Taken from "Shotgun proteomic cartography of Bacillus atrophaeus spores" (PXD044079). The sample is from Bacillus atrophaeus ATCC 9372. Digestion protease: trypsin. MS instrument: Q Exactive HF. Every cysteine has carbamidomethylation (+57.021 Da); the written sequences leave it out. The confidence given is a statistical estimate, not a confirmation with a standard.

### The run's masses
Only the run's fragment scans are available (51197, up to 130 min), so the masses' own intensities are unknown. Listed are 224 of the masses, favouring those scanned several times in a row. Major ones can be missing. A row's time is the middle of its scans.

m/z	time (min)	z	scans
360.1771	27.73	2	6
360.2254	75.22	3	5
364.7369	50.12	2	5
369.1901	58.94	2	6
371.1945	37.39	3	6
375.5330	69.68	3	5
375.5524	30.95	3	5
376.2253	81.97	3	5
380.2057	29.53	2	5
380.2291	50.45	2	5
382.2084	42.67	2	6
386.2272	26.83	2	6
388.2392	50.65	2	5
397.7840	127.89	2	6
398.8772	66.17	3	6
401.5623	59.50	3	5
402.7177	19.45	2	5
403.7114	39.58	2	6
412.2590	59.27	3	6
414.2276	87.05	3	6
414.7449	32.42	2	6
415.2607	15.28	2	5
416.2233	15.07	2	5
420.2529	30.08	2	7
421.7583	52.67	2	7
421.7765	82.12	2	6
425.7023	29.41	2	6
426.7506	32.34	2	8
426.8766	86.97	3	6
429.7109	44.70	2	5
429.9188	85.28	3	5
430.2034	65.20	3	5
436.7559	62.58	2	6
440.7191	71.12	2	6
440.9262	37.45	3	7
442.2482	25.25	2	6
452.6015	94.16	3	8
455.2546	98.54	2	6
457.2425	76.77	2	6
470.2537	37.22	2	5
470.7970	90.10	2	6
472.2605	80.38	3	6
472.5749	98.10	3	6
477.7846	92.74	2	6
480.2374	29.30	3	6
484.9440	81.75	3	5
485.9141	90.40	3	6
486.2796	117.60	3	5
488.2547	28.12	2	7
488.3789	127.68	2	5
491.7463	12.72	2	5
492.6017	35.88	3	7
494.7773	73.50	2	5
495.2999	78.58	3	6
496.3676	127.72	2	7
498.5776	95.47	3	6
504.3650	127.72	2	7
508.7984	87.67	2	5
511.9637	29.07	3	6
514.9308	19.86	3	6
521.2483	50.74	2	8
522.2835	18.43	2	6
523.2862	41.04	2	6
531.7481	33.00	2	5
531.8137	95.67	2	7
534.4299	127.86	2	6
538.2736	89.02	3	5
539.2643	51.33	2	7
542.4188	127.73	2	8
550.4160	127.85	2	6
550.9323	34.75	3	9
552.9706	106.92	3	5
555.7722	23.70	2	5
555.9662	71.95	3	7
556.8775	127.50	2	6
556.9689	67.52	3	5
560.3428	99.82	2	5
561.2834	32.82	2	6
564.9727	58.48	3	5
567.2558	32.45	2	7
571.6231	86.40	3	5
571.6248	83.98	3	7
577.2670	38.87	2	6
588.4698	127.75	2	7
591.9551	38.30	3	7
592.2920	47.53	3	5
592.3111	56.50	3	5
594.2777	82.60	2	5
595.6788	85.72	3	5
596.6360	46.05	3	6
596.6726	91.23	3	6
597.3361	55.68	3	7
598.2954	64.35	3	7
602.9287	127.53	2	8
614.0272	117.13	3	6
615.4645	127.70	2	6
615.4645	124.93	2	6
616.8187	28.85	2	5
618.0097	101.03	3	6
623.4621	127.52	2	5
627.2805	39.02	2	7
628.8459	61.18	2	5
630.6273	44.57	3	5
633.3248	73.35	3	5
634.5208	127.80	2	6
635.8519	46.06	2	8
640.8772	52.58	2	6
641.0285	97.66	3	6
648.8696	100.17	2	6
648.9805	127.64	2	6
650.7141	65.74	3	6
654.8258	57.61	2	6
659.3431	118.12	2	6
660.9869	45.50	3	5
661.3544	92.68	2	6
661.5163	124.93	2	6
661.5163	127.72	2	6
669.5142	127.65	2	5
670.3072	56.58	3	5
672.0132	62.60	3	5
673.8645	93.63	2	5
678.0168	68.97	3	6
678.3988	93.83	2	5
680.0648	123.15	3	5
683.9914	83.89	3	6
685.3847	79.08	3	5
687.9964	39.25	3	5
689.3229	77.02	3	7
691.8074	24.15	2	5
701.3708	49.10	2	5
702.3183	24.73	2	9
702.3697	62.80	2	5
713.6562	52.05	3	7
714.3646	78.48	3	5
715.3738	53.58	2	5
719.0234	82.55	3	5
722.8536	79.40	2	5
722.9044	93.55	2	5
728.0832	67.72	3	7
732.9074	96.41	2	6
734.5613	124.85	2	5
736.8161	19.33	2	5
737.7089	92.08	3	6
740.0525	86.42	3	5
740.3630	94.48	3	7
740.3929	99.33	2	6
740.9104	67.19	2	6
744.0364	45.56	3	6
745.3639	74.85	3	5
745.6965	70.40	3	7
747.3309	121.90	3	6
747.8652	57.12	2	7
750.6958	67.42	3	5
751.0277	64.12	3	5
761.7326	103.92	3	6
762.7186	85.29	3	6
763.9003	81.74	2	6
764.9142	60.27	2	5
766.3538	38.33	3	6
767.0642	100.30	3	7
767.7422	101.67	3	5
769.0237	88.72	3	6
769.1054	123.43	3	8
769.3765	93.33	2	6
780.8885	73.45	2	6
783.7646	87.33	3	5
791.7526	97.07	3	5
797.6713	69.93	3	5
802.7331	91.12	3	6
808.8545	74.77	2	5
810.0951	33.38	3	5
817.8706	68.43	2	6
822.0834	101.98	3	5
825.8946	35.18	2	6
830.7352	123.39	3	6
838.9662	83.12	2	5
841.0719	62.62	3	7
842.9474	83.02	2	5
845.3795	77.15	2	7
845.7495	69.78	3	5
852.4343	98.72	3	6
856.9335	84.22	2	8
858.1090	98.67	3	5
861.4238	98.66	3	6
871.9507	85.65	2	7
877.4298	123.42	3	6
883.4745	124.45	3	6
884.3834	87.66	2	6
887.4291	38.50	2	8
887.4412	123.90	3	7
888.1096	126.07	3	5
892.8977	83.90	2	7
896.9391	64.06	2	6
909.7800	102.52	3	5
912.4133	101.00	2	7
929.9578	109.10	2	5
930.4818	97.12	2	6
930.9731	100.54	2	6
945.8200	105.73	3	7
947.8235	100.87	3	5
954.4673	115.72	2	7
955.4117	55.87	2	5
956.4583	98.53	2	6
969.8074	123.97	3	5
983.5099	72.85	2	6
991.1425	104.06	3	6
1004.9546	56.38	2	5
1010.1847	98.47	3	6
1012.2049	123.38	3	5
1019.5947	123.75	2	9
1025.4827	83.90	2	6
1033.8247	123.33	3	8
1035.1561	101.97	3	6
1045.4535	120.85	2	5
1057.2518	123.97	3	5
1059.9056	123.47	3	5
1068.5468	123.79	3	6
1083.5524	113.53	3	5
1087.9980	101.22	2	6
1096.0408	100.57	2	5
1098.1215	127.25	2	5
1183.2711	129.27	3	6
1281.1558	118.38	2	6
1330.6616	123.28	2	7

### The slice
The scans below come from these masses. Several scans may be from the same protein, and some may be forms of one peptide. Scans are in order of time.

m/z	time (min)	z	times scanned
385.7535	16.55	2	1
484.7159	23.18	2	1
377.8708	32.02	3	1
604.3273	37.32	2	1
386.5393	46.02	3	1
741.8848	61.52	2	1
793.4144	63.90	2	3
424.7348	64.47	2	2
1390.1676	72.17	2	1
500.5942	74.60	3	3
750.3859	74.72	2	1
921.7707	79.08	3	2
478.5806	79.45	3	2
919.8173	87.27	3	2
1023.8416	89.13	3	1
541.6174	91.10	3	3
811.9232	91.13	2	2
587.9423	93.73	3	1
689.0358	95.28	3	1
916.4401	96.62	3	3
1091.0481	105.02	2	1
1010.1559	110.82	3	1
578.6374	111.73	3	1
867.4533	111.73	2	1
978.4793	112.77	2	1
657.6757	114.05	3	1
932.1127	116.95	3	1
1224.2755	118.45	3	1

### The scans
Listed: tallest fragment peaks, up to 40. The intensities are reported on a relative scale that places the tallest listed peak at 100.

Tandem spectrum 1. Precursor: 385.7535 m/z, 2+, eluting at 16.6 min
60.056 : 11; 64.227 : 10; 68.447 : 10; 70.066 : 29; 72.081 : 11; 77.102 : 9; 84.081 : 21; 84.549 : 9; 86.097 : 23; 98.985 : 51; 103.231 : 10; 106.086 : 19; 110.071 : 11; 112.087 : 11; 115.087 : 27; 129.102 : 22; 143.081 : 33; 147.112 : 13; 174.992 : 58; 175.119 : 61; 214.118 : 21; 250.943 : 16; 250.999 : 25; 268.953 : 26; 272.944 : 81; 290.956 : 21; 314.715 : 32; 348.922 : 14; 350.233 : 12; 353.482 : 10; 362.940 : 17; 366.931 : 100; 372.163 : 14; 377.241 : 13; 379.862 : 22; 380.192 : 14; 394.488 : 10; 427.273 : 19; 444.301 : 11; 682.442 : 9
Matched peaks:
175.119,y1 +R
444.301,y3 +IR
314.715,y5^2 +AI
350.233,y6^2 +A
143.081,b2 +AA
214.118,b3 +A
427.273,y3-NH3
115.087,a2
377.241,precursor-NH3^2
86.097,immonium L/I
112.087,immonium R-NH3
Top candidate: AAAIIRR, probability 95%
From: 1-pyrroline-5-carboxylate dehydrogenase (rocA, A0ABM5LUC8)

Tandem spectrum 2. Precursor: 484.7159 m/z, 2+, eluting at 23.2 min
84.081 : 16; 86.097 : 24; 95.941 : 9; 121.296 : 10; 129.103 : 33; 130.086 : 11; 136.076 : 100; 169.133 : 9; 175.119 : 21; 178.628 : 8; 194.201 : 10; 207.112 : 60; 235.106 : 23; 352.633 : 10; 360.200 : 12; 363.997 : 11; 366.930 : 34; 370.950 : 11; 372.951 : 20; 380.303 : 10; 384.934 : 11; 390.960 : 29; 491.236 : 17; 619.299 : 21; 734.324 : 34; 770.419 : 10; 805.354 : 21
Matched peaks:
175.119,y1 +R
360.200,y3 +GQ
491.236,y4 +M
619.299,y5 +Q
734.324,y6 +D
805.354,y7 +A
235.106,b2 +YA
207.112,a2
136.076,immonium Y
Top candidate: YADQMGQR, probability 99%
From: Ribonucleoside-diphosphate reductase (BATR1942_06500, A0ABM5LWL8)

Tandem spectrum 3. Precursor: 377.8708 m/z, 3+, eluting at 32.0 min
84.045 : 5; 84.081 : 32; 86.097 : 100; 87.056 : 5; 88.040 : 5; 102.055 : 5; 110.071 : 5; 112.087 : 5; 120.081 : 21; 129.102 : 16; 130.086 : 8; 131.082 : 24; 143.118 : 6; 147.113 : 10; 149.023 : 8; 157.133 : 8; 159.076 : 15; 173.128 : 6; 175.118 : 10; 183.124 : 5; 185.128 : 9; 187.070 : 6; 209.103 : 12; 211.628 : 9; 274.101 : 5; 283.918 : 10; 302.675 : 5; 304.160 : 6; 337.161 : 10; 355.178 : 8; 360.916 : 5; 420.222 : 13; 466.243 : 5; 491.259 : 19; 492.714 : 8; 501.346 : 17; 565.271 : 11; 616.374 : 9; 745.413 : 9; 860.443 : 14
Matched peaks:
147.113,y1 +K
501.346,y4 +VRV
616.374,y5 +D
745.413,y6 +E
860.443,y7 +D
466.243,y8^2 +A
129.102,y1-H2O
130.086,y1-NH3
173.128,a2
274.101,int SAD
84.045,immonium E-H2O
84.081,immonium K-NH3
86.097,immonium L/I
88.040,immonium D
102.055,immonium E
112.087,immonium R-NH3
Top candidate: ISADEDVRVK, probability 99%
From: Ribonucleoside-diphosphate reductase (BATR1942_06500, A0ABM5LWL8)

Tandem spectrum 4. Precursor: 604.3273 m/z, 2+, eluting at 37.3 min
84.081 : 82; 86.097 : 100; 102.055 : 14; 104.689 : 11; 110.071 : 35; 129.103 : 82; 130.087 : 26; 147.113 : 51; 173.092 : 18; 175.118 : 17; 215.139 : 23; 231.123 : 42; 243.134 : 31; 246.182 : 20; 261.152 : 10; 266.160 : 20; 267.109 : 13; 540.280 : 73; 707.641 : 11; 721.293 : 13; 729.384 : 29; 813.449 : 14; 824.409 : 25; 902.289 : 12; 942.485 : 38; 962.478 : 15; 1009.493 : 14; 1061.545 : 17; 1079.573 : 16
Matched peaks:
147.113,y1 +K
246.182,y2 +V
813.449,y7
942.485,y8 +E
1079.573,y9 +H
540.280,y9^2
266.160,b2 +KH
962.478,b8
1061.545,b9 +V
129.103,y1-H2O
130.087,y1-NH3
267.109,int HE
84.081,immonium K-NH3
86.097,immonium L/I
102.055,immonium E
110.071,immonium H
Top candidate: KHEFSGYLVK, probability 99%
From: 1-pyrroline-5-carboxylate dehydrogenase (rocA, A0ABM5LUC8)

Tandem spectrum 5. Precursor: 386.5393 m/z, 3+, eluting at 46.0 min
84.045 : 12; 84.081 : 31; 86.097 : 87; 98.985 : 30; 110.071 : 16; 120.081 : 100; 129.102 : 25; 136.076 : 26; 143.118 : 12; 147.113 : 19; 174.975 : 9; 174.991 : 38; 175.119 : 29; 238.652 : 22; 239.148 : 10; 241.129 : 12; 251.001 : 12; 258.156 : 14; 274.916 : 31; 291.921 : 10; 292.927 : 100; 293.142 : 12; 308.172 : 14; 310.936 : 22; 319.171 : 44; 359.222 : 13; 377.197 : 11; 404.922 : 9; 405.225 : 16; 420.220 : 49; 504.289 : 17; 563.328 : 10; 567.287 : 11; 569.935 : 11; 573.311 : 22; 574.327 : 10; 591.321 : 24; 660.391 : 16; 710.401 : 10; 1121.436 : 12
Matched peaks:
175.119,y1 +R
319.171,y3 +GS
420.220,y4 +T
567.287,y5 +F
377.197,y7^2 +VS
258.156,b2 +TR
405.225,b3 +F
504.289,b4 +V
591.321,b5 +S
241.129,b2-NH3
573.311,b5-H2O
563.328,a5
120.081,immonium F
Top candidate: TRFVSFTGSR, probability 99%
From: 1-pyrroline-5-carboxylate dehydrogenase (rocA, A0ABM5LUC8)

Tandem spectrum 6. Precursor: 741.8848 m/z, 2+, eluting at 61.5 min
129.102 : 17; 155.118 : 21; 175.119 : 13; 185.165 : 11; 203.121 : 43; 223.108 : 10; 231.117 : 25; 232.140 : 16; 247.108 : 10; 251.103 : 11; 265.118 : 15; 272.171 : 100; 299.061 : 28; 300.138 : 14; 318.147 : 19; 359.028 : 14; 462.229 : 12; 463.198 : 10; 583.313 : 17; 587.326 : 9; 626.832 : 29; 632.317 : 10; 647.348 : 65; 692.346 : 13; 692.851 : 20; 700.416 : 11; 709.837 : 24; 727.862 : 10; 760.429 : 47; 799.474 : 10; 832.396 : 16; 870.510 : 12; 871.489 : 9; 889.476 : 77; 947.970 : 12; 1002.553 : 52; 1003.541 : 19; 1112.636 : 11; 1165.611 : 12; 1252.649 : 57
Matched peaks:
175.119,y1 +R
232.140,y2 +G
462.229,y4 +TE
647.348,y6 +GK
760.429,y7 +I
889.476,y8 +E
1002.553,y9 +I
1165.611,y10 +Y
583.313,y10^2
1252.649,y11 +S
626.832,y11^2
692.346,y12^2 +M
231.117,b2 +VM
318.147,b3 +S
300.138,b3-H2O
463.198,b4-H2O
1003.541,b9-H2O
203.121,a2
223.108,int SY-CO
251.103,int SY
692.851,y12^2 isotope
Top candidate: VMSYIEIGKTEGR, probability 99%
From: 1-pyrroline-5-carboxylate dehydrogenase (rocA, A0ABM5LUC8)

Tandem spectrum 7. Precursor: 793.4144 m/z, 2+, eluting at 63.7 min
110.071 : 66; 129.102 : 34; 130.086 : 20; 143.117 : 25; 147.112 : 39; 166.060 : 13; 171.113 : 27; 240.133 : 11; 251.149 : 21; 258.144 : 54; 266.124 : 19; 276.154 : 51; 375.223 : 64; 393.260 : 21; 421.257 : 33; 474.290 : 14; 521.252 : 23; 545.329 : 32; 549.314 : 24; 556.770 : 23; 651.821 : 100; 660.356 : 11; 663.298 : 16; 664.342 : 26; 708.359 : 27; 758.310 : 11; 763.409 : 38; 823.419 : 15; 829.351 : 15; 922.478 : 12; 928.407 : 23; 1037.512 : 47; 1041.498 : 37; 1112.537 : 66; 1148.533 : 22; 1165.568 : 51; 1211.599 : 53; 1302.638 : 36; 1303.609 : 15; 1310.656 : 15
Matched peaks:
147.112,y1 +K
276.154,y2 +E
375.223,y3 +V
474.290,y4 +V
545.329,y5 +A
660.356,y6 +D
823.419,y7 +Y
922.478,y8 +V
1037.512,y9 +D
1165.568,y10 +Q
1302.638,y11 +H
651.821,y11^2
708.359,y12^2 +I
171.113,b2 +AV
421.257,b4 +IH
549.314,b5 +Q
664.342,b6 +D
763.409,b7 +V
1041.498,b9 +YD
521.252,b9^2
1112.537,b10 +A
556.770,b10^2
1211.599,b11 +V
1310.656,b12 +V
129.102,y1-H2O
130.086,y1-NH3
258.144,y2-H2O
1148.533,y10-NH3
143.117,a2
393.260,a4
251.149,int IH
266.124,int HQ
110.071,immonium H
Top candidate: AVIHQDVYDAVVEK, probability 99%
From: 1-pyrroline-5-carboxylate dehydrogenase (rocA, A0ABM5LUC8)

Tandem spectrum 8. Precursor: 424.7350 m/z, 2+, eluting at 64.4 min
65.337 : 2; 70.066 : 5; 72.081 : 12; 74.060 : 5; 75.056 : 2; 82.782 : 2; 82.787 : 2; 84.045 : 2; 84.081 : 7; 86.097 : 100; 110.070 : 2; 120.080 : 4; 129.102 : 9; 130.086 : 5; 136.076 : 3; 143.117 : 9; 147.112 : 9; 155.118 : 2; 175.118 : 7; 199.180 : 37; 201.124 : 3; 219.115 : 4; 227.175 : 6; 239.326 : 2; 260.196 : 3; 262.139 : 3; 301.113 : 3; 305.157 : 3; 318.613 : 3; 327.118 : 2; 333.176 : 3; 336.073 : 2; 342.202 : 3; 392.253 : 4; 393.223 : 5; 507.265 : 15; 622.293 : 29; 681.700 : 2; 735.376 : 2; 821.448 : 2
Matched peaks:
175.118,y1 +R
393.223,y3 +AF
507.265,y4 +N
622.293,y5 +D
735.376,y6 +L
227.175,b2 +LL
342.202,b3 +D
305.157,y2-NH3
199.180,a2
301.113,int DNA
86.097,immonium L/I
120.080,immonium F
Top candidate: LLDNAFR, probability 99%
From: Ribonucleoside-diphosphate reductase (BATR1942_06500, A0ABM5LWL8)

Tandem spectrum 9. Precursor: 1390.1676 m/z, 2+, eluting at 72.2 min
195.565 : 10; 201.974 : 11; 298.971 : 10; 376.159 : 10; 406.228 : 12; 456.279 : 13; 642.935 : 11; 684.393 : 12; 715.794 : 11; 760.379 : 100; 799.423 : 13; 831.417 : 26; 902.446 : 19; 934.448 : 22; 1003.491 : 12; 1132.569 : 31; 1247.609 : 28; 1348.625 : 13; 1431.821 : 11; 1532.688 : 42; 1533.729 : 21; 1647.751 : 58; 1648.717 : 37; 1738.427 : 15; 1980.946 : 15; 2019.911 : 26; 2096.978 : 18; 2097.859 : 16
Matched peaks: no assignments
Top candidate: no confident match

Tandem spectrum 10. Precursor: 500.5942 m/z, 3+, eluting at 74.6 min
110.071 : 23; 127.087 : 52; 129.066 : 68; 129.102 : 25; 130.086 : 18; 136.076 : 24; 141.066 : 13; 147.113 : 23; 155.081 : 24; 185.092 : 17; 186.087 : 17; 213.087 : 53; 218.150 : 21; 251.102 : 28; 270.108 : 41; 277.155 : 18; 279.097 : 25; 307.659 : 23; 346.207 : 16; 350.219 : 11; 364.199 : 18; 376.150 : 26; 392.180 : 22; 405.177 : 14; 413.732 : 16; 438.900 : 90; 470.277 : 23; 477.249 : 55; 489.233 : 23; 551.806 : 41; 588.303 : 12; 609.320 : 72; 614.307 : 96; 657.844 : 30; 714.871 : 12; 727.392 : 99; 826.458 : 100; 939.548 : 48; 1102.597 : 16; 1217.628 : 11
Matched peaks:
147.113,y1 +K
218.150,y2 +A
346.207,y3 +Q
477.249,y4 +M
614.307,y5 +H
307.659,y5^2
727.392,y6 +L
364.199,y6^2
826.458,y7 +V
413.732,y7^2
939.548,y8 +L
470.277,y8^2
1102.597,y9 +Y
551.806,y9^2
1217.628,y10 +D
609.320,y10^2
657.844,y11^2 +P
438.900,y11^3
714.871,y13^2 +GG
129.066,b2 +AG
186.087,b3 +G
129.102,y1-H2O
130.086,y1-NH3
127.087,int GP-CO
155.081,int GP
185.092,int PD-CO
213.087,int PD
251.102,int DY-CO
270.108,int GPD
277.155,int YL
279.097,int DY
350.219,int VLH
376.150,int PDY
392.180,int DYL
489.233,int PDYL
588.303,int PDYLV
110.071,immonium H
136.076,immonium Y
Top candidate: AGGPDYLVLHMQAK, probability 99%
From: 1-pyrroline-5-carboxylate dehydrogenase (rocA, A0ABM5LUC8)

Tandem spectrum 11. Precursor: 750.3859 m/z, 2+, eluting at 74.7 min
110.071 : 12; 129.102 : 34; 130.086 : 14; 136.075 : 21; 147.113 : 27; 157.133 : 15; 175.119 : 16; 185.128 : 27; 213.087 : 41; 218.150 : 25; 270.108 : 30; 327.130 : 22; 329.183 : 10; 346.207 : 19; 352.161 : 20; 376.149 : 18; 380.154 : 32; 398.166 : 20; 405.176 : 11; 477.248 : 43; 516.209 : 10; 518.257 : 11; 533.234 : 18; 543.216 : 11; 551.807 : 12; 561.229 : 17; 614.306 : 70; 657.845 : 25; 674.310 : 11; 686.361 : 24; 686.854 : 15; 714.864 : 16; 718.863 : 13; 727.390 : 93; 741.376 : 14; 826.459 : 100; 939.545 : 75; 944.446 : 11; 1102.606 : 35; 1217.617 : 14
The same neutral mass as scan 10, in a different charge state and at about the same time. Recurring here: scan 10's y5, y6, y7, y8, y9, y9^2, y11^2 and y13^2.
Matched peaks:
147.113,y1 +K
218.150,y2 +A
346.207,y3 +Q
477.248,y4 +M
614.306,y5 +H
727.390,y6 +L
826.459,y7 +V
939.545,y8 +L
1102.606,y9 +Y
551.807,y9^2
657.845,y11^2 +PD
686.361,y12^2 +G
714.864,y13^2 +G
398.166,b5
561.229,b6 +Y
674.310,b7 +L
129.102,y1-H2O
130.086,y1-NH3
329.183,y3-NH3
380.154,b5-H2O
543.216,b6-H2O
533.234,a6
741.376,precursor-H2O^2
213.087,int PD
270.108,int GPD
327.130,int GGPD
376.149,int PDY
110.071,immonium H
136.075,immonium Y
Top candidate: AGGPDYLVLHMQAK, probability 99%
From: 1-pyrroline-5-carboxylate dehydrogenase (rocA, A0ABM5LUC8)

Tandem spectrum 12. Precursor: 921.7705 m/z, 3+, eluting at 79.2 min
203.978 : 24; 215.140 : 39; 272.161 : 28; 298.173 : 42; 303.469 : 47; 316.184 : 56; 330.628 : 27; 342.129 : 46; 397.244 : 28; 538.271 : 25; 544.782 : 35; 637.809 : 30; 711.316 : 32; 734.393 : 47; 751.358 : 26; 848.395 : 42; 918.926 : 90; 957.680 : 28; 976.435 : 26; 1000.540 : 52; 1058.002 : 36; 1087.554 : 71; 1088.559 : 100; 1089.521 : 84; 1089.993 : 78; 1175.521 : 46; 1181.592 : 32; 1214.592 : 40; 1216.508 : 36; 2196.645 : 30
Matched peaks:
711.316,y6
848.395,y7 +H
1214.592,y11
918.926,y16^2
976.435,y17^2 +D
215.140,b2 +TL
316.184,b3 +T
298.173,b3-H2O
397.244,b4-H2O
342.129,int PED
Top candidate: TLTVGNPEDPNTYM(ox)GPVIHQASYDK, probability 90%
From: 1-pyrroline-5-carboxylate dehydrogenase (rocA, A0ABM5LUC8)

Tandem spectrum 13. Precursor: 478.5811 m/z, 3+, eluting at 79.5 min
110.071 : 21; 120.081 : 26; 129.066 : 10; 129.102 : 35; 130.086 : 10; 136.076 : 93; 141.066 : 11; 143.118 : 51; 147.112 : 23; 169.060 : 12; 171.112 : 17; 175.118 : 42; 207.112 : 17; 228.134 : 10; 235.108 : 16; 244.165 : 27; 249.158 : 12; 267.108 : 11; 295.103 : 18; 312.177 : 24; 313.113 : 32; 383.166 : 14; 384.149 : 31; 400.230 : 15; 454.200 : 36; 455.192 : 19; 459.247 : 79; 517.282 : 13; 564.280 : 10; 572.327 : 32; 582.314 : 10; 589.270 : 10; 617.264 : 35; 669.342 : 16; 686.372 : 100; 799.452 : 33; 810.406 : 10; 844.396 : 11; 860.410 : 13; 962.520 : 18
Matched peaks:
175.118,y1 +R
312.177,y2 +H
459.247,y3 +F
572.327,y4 +I
686.372,y5 +N
799.452,y6 +L
400.230,y6^2
962.520,y7 +Y
517.282,y8^2 +A
669.342,y5-NH3
169.060,b2-NH3
313.113,b4-NH3
383.166,b5-H2O
384.149,b5-NH3
454.200,b6-H2O
455.192,b6-NH3
617.264,b7-H2O
844.396,b9-H2O
129.066,int GA
207.112,int AY-CO
228.134,int LN
235.108,int AY
110.071,immonium H
120.081,immonium F
136.076,immonium Y
Top candidate: QGSGAAYLNIFHR, probability 99%
From: Ribonucleoside-diphosphate reductase (BATR1942_06500, A0ABM5LWL8)

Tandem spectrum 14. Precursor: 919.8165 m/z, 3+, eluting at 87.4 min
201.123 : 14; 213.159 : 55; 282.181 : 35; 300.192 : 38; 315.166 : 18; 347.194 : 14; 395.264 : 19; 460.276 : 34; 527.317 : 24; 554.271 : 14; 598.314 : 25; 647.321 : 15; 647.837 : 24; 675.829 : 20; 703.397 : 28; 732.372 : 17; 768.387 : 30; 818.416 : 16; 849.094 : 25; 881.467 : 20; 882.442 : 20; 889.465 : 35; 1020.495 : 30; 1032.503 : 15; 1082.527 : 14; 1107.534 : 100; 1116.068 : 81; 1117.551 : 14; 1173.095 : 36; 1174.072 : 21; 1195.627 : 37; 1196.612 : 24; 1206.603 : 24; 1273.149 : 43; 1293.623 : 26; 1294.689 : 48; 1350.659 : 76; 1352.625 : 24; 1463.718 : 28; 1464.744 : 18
Matched peaks:
347.194,y3 +AEK
460.276,y4 +L
703.397,y6 +KD
818.416,y7 +D
889.465,y8 +A
1020.495,y9 +M
1107.534,y10 +S
554.271,y10^2
1206.603,y11 +V
1293.623,y12 +S
647.321,y12^2
1350.659,y13 +G
675.829,y13^2
1463.718,y14 +I
732.372,y14^2
1116.068,y21^2
1173.095,y22^2 +N
1273.149,y24^2 +SI
849.094,y24^3
213.159,b2 +IV
300.192,b3 +S
527.317,b5 +IN
1195.627,b11
598.314,b11^2
1294.689,b12 +V
282.181,b3-H2O
395.264,b4-H2O
201.123,int SI
315.166,int SIN
Top candidate: IVSINPANKEEVIGSVSMADKDLAEK, probability 99%
From: 1-pyrroline-5-carboxylate dehydrogenase (rocA, A0ABM5LUC8)

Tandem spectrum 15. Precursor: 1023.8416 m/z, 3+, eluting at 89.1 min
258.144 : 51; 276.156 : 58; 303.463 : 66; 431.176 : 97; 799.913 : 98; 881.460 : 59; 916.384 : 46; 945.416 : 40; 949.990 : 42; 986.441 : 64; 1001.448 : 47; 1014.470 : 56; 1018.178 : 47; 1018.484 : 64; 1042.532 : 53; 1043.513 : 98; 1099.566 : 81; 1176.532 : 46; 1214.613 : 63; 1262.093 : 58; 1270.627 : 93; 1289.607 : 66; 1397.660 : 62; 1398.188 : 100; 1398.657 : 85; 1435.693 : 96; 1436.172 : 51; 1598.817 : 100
Matched peaks:
276.156,y2 +EK
1176.532,y10
1598.817,y14
799.913,y14^2
881.460,y15^2 +Y
949.990,y16^2 +H
1042.532,y18^2 +GQ
1270.627,y22^2
431.176,b4
1043.513,b10
1397.660,b25^2
258.144,y2-H2O
1018.178,precursor-NH3^3
Top candidate: SLDDVNTQLGQHYPLVINGERVETDEK, probability 90%
From: 1-pyrroline-5-carboxylate dehydrogenase (rocA, A0ABM5LUC8)

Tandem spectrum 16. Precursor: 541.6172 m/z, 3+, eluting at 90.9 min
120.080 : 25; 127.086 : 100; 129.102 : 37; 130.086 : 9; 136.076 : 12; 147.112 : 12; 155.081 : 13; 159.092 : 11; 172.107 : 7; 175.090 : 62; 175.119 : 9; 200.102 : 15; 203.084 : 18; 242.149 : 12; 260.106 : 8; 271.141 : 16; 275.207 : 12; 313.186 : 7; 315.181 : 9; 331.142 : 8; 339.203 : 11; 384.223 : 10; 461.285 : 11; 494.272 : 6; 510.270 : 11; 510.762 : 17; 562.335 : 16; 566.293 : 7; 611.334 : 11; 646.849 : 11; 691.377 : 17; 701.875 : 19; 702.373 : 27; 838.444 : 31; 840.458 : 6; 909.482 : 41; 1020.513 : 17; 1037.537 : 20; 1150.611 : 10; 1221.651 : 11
Matched peaks:
147.112,y1 +K
275.207,y2 +K
461.285,y3 +W
562.335,y4 +T
691.377,y5 +E
838.444,y6 +F
909.482,y7 +A
1037.537,y8 +Q
1150.611,y9 +L
1221.651,y10 +A
611.334,y10^2
646.849,y11^2 +A
203.084,b2 +AM
331.142,b3 +Q
129.102,y1-H2O
130.086,y1-NH3
1020.513,y8-NH3
510.270,y8-H2O^2
510.762,y8-NH3^2
701.875,y12-H2O^2
702.373,y12-NH3^2
175.090,a2
172.107,int QA-CO
200.102,int QA
242.149,int LQ
260.106,int MQ
271.141,int QAA
313.186,int ALQ
315.181,int WK
384.223,int QAAL
120.080,immonium F
159.092,immonium W
Top candidate: AMQAALQAFETWKK, probability 99%
From: 1-pyrroline-5-carboxylate dehydrogenase (rocA, A0ABM5LUC8)

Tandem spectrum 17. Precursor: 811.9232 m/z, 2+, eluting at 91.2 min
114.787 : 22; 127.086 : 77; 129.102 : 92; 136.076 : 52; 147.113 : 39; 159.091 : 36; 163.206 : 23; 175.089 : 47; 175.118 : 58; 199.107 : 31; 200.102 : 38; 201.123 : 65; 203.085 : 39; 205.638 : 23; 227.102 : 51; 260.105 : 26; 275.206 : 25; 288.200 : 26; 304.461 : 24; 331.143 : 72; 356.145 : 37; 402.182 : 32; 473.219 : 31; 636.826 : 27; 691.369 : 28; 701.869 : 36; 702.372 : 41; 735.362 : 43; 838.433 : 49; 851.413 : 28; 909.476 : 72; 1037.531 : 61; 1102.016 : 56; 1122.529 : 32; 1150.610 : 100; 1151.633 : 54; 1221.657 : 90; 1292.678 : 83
The same neutral mass as scan 16, in a different charge state and at about the same time. Recurring here: that scan's y1, y2, y5, y6, y7, y8, y9 and y10.
Matched peaks:
147.113,y1 +K
275.206,y2 +K
691.369,y5 +ETW
838.433,y6 +F
909.476,y7 +A
1037.531,y8 +Q
1150.610,y9 +L
1221.657,y10 +A
1292.678,y11 +A
203.085,b2 +AM
331.143,b3 +Q
402.182,b4 +A
473.219,b5 +A
129.102,y1-H2O
701.869,y12-H2O^2
702.372,y12-NH3^2
175.089,a2
200.102,int QA
260.105,int MQ
159.091,immonium W
Top candidate: AMQAALQAFETWKK, probability 99%
From: 1-pyrroline-5-carboxylate dehydrogenase (rocA, A0ABM5LUC8)

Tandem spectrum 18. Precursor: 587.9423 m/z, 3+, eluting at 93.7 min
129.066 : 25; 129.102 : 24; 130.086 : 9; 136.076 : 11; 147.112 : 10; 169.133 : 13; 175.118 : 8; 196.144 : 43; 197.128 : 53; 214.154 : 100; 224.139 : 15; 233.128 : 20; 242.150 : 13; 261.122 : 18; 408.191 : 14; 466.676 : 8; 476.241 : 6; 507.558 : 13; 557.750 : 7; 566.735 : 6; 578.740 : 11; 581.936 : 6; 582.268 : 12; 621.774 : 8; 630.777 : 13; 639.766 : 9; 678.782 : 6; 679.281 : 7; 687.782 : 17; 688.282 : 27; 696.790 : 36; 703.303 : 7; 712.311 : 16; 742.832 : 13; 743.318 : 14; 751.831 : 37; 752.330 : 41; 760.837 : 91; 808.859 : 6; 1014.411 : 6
Matched peaks: no assignments
Top candidate: no reliable match

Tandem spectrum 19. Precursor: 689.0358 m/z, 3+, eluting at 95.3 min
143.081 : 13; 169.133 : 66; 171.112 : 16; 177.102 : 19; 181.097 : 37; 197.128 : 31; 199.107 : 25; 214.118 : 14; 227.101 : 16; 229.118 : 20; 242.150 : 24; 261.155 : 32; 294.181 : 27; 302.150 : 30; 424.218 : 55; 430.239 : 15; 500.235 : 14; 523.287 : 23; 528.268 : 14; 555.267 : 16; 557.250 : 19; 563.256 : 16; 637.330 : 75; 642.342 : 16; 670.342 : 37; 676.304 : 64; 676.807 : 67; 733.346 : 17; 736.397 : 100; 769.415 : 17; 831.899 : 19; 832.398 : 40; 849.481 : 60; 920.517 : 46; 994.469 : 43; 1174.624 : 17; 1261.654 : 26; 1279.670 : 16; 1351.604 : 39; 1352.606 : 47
Matched peaks: no assignments
Top candidate: no peptide assigned

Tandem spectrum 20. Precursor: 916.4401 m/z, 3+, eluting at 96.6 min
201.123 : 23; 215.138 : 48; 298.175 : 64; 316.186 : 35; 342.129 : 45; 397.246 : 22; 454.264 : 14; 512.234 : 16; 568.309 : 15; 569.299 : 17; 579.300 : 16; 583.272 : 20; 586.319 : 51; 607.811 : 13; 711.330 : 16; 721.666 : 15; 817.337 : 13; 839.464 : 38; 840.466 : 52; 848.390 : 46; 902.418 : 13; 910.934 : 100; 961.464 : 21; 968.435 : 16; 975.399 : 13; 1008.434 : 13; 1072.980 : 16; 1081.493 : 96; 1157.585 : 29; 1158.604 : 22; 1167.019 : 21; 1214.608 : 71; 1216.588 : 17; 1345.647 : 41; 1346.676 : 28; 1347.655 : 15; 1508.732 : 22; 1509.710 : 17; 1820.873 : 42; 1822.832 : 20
Compared with scan 12, this peptide measures about 15.99 Da lighter. Recurring here: that scan's b2, b3, y6, y7 and y11. Shifted by that mass, divided by the ion's charge: scan 12's y16^2 to 910.934, y17^2 to 968.435.
Matched peaks:
512.234,y4
583.272,y5 +A
711.330,y6 +Q
848.390,y7 +H
961.464,y8 +I
1157.585,y10 +PV
579.300,y10^2
1214.608,y11 +G
607.811,y11^2
1345.647,y12 +M
1508.732,y13 +Y
1820.873,y16 +PNT
910.934,y16^2
968.435,y17^2 +D
1081.493,y19^2 +PE
1167.019,y21^2 +GN
215.138,b2 +TL
316.186,b3 +T
586.319,b6 +VGN
902.418,y16-NH3^2
1072.980,y19-NH3^2
298.175,b3-H2O
397.246,b4-H2O
454.264,b5-H2O
568.309,b6-H2O
569.299,b6-NH3
201.123,int TV
342.129,int PED
Top candidate: TLTVGNPEDPNTYMGPVIHQASYDK, probability 99%
From: 1-pyrroline-5-carboxylate dehydrogenase (rocA, A0ABM5LUC8)

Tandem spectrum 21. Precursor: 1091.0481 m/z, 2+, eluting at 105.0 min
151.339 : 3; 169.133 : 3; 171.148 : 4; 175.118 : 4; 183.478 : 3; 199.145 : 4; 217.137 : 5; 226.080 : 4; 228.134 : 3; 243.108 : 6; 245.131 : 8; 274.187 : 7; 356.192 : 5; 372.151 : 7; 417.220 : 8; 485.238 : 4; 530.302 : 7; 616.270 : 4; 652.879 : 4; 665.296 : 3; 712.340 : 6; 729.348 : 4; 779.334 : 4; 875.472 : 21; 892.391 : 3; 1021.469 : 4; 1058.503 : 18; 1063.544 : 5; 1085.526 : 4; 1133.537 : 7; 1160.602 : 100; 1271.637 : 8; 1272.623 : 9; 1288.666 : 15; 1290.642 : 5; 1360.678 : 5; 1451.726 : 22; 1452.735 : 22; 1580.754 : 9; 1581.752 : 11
Matched peaks:
175.118,y1 +R
417.220,y4 +NAG
530.302,y5 +L
875.472,y8 +PTF
1063.544,y10 +ST
1160.602,y11 +P
1288.666,y12 +Q
1451.726,y13 +Y
1580.754,y14 +E
245.131,b2 +LM
729.348,b6
1271.637,y12-NH3
712.340,b6-NH3
217.137,a2
228.134,int IN
243.108,int NQ
356.192,int INQ
372.151,int NQE
1452.735,y13 isotope
1581.752,y14 isotope
Top candidate: LMINQEYQPSTPTFLNAGR via the M+1 peak, probability 98%
From: Ribonucleoside-diphosphate reductase (BATR1942_06500, A0ABM5LWL8)

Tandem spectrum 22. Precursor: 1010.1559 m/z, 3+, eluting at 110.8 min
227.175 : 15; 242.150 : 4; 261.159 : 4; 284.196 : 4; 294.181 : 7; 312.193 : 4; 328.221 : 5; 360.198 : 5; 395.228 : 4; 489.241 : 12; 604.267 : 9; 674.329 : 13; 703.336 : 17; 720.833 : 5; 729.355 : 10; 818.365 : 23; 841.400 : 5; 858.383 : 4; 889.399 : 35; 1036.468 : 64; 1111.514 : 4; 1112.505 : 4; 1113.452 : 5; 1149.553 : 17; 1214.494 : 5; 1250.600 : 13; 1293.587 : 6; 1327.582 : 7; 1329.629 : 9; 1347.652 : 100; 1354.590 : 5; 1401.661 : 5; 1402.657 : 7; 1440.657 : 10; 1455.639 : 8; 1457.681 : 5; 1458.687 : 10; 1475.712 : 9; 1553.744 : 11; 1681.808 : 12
Matched peaks:
360.198,y3 +NAR
489.241,y4 +E
604.267,y5 +D
703.336,y6 +V
818.365,y7 +D
889.399,y8 +A
1036.468,y9 +F
1149.553,y10 +I
1250.600,y11 +T
1347.652,y12 +P
674.329,y12^2
1475.712,y13 +Q
227.175,b2 +LL
328.221,b3 +T
858.383,b9
1293.587,b13
1440.657,b14 +F
720.833,b14^2
1553.744,b15 +I
1681.808,b16 +Q
841.400,b16^2
1458.687,y13-NH3
729.355,y13-H2O^2
242.150,int IQ
261.159,int FI
294.181,int PTI-H2O
312.193,int PTI
Top candidate: LLTGGEGDDSKGYFIQPTIFADVDENAR, probability 99%
From: 1-pyrroline-5-carboxylate dehydrogenase (rocA, A0ABM5LUC8)

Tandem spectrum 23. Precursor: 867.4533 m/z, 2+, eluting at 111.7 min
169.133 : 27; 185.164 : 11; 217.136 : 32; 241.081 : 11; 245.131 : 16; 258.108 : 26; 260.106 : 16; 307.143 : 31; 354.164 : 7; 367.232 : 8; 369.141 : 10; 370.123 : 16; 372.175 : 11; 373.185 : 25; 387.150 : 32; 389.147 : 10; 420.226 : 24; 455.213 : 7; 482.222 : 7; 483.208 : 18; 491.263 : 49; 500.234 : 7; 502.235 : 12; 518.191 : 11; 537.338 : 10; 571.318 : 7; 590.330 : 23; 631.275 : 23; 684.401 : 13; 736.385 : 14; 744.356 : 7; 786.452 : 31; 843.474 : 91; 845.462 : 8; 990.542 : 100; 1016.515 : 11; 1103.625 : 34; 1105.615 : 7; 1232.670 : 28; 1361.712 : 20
Matched peaks:
307.143,y2 +CK
420.226,y3 +L
491.263,y4 +A
590.330,y5 +V
786.452,y7 +PV
843.474,y8 +G
990.542,y9 +F
1103.625,y10 +I
1232.670,y11 +E
1361.712,y12 +E
245.131,b2 +LM
373.185,b3 +Q
502.235,b4 +E
631.275,b5 +E
744.356,b6 +I
736.385,y13-H2O^2
217.136,a2
258.108,int QE
260.106,int MQ
354.164,int EEI-H2O
367.232,int PVVA
369.141,int QEE-H2O
372.175,int EEI
387.150,int QEE
389.147,int MQE
500.234,int QEEI
518.191,int MQEE
Top candidate: LMQEEIFGPVVALCK, probability 99%
From: 1-pyrroline-5-carboxylate dehydrogenase (rocA, A0ABM5LUC8)

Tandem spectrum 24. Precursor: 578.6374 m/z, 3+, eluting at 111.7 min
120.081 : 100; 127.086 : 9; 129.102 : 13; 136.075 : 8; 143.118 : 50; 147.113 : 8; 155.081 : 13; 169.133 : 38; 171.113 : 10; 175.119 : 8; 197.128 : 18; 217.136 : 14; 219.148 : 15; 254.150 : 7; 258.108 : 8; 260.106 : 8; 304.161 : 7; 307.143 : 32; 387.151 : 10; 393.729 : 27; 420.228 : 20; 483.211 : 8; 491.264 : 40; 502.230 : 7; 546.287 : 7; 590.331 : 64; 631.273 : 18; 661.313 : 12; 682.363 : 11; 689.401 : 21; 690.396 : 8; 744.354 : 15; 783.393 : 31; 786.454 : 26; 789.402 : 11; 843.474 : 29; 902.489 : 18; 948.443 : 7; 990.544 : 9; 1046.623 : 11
Same neutral mass as scan 23, in a different charge state and at about the same time. Shared peaks include scan 23's b6, y2, y3, y4, y5, y7, y8 and y9.
Matched peaks:
147.113,y1 +K
307.143,y2 +C
420.228,y3 +L
491.264,y4 +A
590.331,y5 +V
689.401,y6 +V
786.454,y7 +P
393.729,y7^2
843.474,y8 +G
990.544,y9 +F
502.230,b4
631.273,b5 +E
744.354,b6 +I
948.443,b8 +FG
129.102,y1-H2O
217.136,a2
127.086,int GP-CO
143.118,int VA-CO
155.081,int GP
169.133,int PV-CO
171.113,int VA
197.128,int PV
254.150,int GPV
258.108,int QE
260.106,int MQ
387.151,int QEE
120.081,immonium F
Top candidate: LMQEEIFGPVVALCK, probability 99%
From: 1-pyrroline-5-carboxylate dehydrogenase (rocA, A0ABM5LUC8)

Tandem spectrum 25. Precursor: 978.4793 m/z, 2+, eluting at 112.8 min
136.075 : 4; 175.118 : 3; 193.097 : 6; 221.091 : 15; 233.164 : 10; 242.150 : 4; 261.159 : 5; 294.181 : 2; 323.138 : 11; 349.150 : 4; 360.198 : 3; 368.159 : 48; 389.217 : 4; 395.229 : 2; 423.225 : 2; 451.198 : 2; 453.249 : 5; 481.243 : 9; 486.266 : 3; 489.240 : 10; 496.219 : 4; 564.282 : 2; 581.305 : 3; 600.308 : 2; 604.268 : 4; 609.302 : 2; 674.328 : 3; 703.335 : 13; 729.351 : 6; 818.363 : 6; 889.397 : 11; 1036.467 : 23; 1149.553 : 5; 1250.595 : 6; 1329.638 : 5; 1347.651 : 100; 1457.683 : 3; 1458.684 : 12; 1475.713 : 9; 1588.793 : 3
Compared with scan 22, the neutral mass is about 1072.50 Da lighter. The peaks in common include that scan's y7, y8, y9, y10, y11, y12, y12^2 and y13. Moved by the same mass: scan 22's b13 to 221.091 (b2 here), b14 to 368.159 (b3 here), b15 to 481.243 (b4 here), b16 to 609.302 (b5 here).
Matched peaks:
175.118,y1 +R
360.198,y3 +NA
489.240,y4 +E
604.268,y5 +D
703.335,y6 +V
818.363,y7 +D
889.397,y8 +A
1036.467,y9 +F
1149.553,y10 +I
1250.595,y11 +T
1347.651,y12 +P
674.328,y12^2
1475.713,y13 +Q
1588.793,y14 +I
221.091,b2 +GY
368.159,b3 +F
481.243,b4 +I
609.302,b5 +Q
1329.638,y12-H2O
1458.684,y13-NH3
729.351,y13-H2O^2
193.097,a2
453.249,a4
581.305,a5
233.164,int FI-CO
242.150,int IQ
261.159,int FI
389.217,int FIQ
486.266,int FIQP
136.075,immonium Y
Top candidate: GYFIQPTIFADVDENAR, probability 99%
From: 1-pyrroline-5-carboxylate dehydrogenase (rocA, A0ABM5LUC8)

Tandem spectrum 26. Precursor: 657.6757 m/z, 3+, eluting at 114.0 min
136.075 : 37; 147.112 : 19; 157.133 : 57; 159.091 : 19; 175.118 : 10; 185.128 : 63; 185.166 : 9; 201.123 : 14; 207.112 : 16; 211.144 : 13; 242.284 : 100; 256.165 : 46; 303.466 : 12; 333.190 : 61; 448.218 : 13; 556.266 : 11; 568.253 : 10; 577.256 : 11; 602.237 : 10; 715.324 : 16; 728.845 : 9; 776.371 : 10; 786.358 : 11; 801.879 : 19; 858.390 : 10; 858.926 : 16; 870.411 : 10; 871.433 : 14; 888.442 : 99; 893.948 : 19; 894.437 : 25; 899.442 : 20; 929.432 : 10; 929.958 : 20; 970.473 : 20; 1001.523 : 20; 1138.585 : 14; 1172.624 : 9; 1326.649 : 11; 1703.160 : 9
Matched peaks:
147.112,y1 +K
333.190,y2 +W
448.218,y3 +D
577.256,y4 +E
888.442,y7 +PTI
1001.523,y8 +I
1138.585,y9 +H
1326.649,y11 +GM
801.879,y13^2 +FE
893.948,y15^2 +AL
185.128,b2 +IA
256.165,b3 +A
970.473,b9
157.133,a2
211.144,int IP
159.091,immonium W
Top candidate: IAALFEGMHIPTIEDWK, probability 99%
From: Ribonucleoside-diphosphate reductase (BATR1942_06500, A0ABM5LWL8)

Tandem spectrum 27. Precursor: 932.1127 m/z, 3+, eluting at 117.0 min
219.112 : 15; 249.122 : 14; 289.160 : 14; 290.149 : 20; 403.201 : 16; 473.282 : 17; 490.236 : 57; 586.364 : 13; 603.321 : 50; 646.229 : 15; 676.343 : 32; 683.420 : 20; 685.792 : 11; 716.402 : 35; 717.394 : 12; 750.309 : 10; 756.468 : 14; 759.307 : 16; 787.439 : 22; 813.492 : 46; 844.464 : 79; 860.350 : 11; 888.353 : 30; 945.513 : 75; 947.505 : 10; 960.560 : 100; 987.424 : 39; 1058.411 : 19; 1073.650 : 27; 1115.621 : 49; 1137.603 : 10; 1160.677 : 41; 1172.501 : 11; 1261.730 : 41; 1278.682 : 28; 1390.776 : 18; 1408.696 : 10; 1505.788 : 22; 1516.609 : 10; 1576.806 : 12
Matched peaks:
289.160,y2 +NR
403.201,y3 +N
490.236,y4 +S
603.321,y5 +L
716.402,y6 +L
787.439,y7 +A
844.464,y8 +G
945.513,y9 +T
1115.621,y11 +GL
1278.682,y12 +Y
646.229,b5
759.307,b6 +L
888.353,b7 +E
987.424,b8 +V
1172.501,b10 +AN
685.792,b12-NH3^2
750.309,b13-NH3^2
860.350,b15-NH3^2
Top candidate: DFDHMLEVANNTEYGLTGALLSNNR, probability 99%
From: 1-pyrroline-5-carboxylate dehydrogenase (rocA, A0ABM5LUC8)

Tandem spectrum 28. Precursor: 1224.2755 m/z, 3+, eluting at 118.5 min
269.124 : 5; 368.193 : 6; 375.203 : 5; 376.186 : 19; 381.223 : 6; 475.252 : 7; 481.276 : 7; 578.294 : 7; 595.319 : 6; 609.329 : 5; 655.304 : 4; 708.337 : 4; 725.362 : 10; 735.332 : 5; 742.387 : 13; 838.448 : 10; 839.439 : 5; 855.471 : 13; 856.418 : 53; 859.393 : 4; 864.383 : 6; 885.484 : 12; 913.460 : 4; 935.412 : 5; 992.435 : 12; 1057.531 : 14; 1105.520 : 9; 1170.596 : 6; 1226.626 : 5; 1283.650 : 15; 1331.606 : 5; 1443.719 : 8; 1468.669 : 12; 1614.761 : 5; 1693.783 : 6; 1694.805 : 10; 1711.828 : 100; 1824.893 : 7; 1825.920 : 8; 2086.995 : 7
Matched peaks:
381.223,y3 +HPK
609.329,y5 +VE
885.484,y7 +YL
1057.531,y9 +GD
1170.596,y10 +I
1443.719,y13 +GSE
1614.761,y15 +GN
1711.828,y16 +P
856.418,y16^2
1824.893,y17 +I
1283.650,y24^2
376.186,b3 +FVE
475.252,b4 +V
735.332,b6 +ME
864.383,b7 +E
935.412,b8 +A
992.435,b9 +G
1105.520,b10 +L
1694.805,y16-NH3
1226.626,y23-NH3^2
269.124,int PNG
368.193,int PNGV
375.203,int LNF
481.276,int PNGVL
595.319,int PNGVLN
Top candidate: FVEVMEEAGLPNGVLNFIPGNGSEIGDYLVEHPK, probability 90%
From: 1-pyrroline-5-carboxylate dehydrogenase (rocA, A0ABM5LUC8)

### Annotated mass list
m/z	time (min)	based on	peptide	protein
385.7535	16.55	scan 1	AAAIIRR	rocA
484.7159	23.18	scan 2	YADQMGQR	Ribonucleoside-diphosphate reductase (A0ABM5LWL8)
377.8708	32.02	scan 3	ISADEDVRVK	Ribonucleoside-diphosphate reductase (A0ABM5LWL8)
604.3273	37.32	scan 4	KHEFSGYLVK	rocA
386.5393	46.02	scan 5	TRFVSFTGSR	rocA
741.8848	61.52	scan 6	VMSYIEIGKTEGR	rocA
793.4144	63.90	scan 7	AVIHQDVYDAVVEK	rocA
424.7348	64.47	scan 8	LLDNAFR	Ribonucleoside-diphosphate reductase (A0ABM5LWL8)
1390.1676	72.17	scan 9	not assigned	-
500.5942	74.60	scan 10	AGGPDYLVLHMQAK	rocA
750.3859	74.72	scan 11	AGGPDYLVLHMQAK	rocA
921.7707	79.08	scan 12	TLTVGNPEDPNTYM(ox)GPVIHQASYDK	rocA
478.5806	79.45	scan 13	QGSGAAYLNIFHR	Ribonucleoside-diphosphate reductase (A0ABM5LWL8)
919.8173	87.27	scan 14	IVSINPANKEEVIGSVSMADKDLAEK	rocA
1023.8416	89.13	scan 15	SLDDVNTQLGQHYPLVINGERVETDEK	rocA
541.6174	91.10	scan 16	AMQAALQAFETWKK	rocA
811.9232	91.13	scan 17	AMQAALQAFETWKK	rocA
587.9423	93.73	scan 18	not assigned	-
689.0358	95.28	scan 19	not assigned	-
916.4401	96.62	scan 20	TLTVGNPEDPNTYMGPVIHQASYDK	rocA
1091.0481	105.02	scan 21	LMINQEYQPSTPTFLNAGR via the M+1 peak	Ribonucleoside-diphosphate reductase (A0ABM5LWL8)
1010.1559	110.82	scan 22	LLTGGEGDDSKGYFIQPTIFADVDENAR	rocA
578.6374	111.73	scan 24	LMQEEIFGPVVALCK	rocA
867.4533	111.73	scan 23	LMQEEIFGPVVALCK	rocA
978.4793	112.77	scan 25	GYFIQPTIFADVDENAR	rocA
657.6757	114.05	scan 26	IAALFEGMHIPTIEDWK	Ribonucleoside-diphosphate reductase (A0ABM5LWL8)
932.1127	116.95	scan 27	DFDHMLEVANNTEYGLTGALLSNNR	rocA
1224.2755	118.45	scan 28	FVEVMEEAGLPNGVLNFIPGNGSEIGDYLVEHPK	rocA

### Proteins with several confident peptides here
- Scans 1, 4, 5, 6, 7, 10, 11, 12, 14, 15, 16, 17, 20, 22, 23, 24, 25, 27 and 28: 15 peptides of 1-pyrroline-5-carboxylate dehydrogenase (rocA, A0ABM5LUC8). These scans cover residues 25-91, 104-110, 112-121, 217-260, 326-339, 346-426, 429-453 and 496-509 of its 515 residues.
- Scans 2, 3, 8, 13, 21 and 26: 6 peptides of Ribonucleoside-diphosphate reductase (BATR1942_06500, A0ABM5LWL8). These scans cover residues 143-161, 229-256, 267-276 and 543-559 of its 700 residues.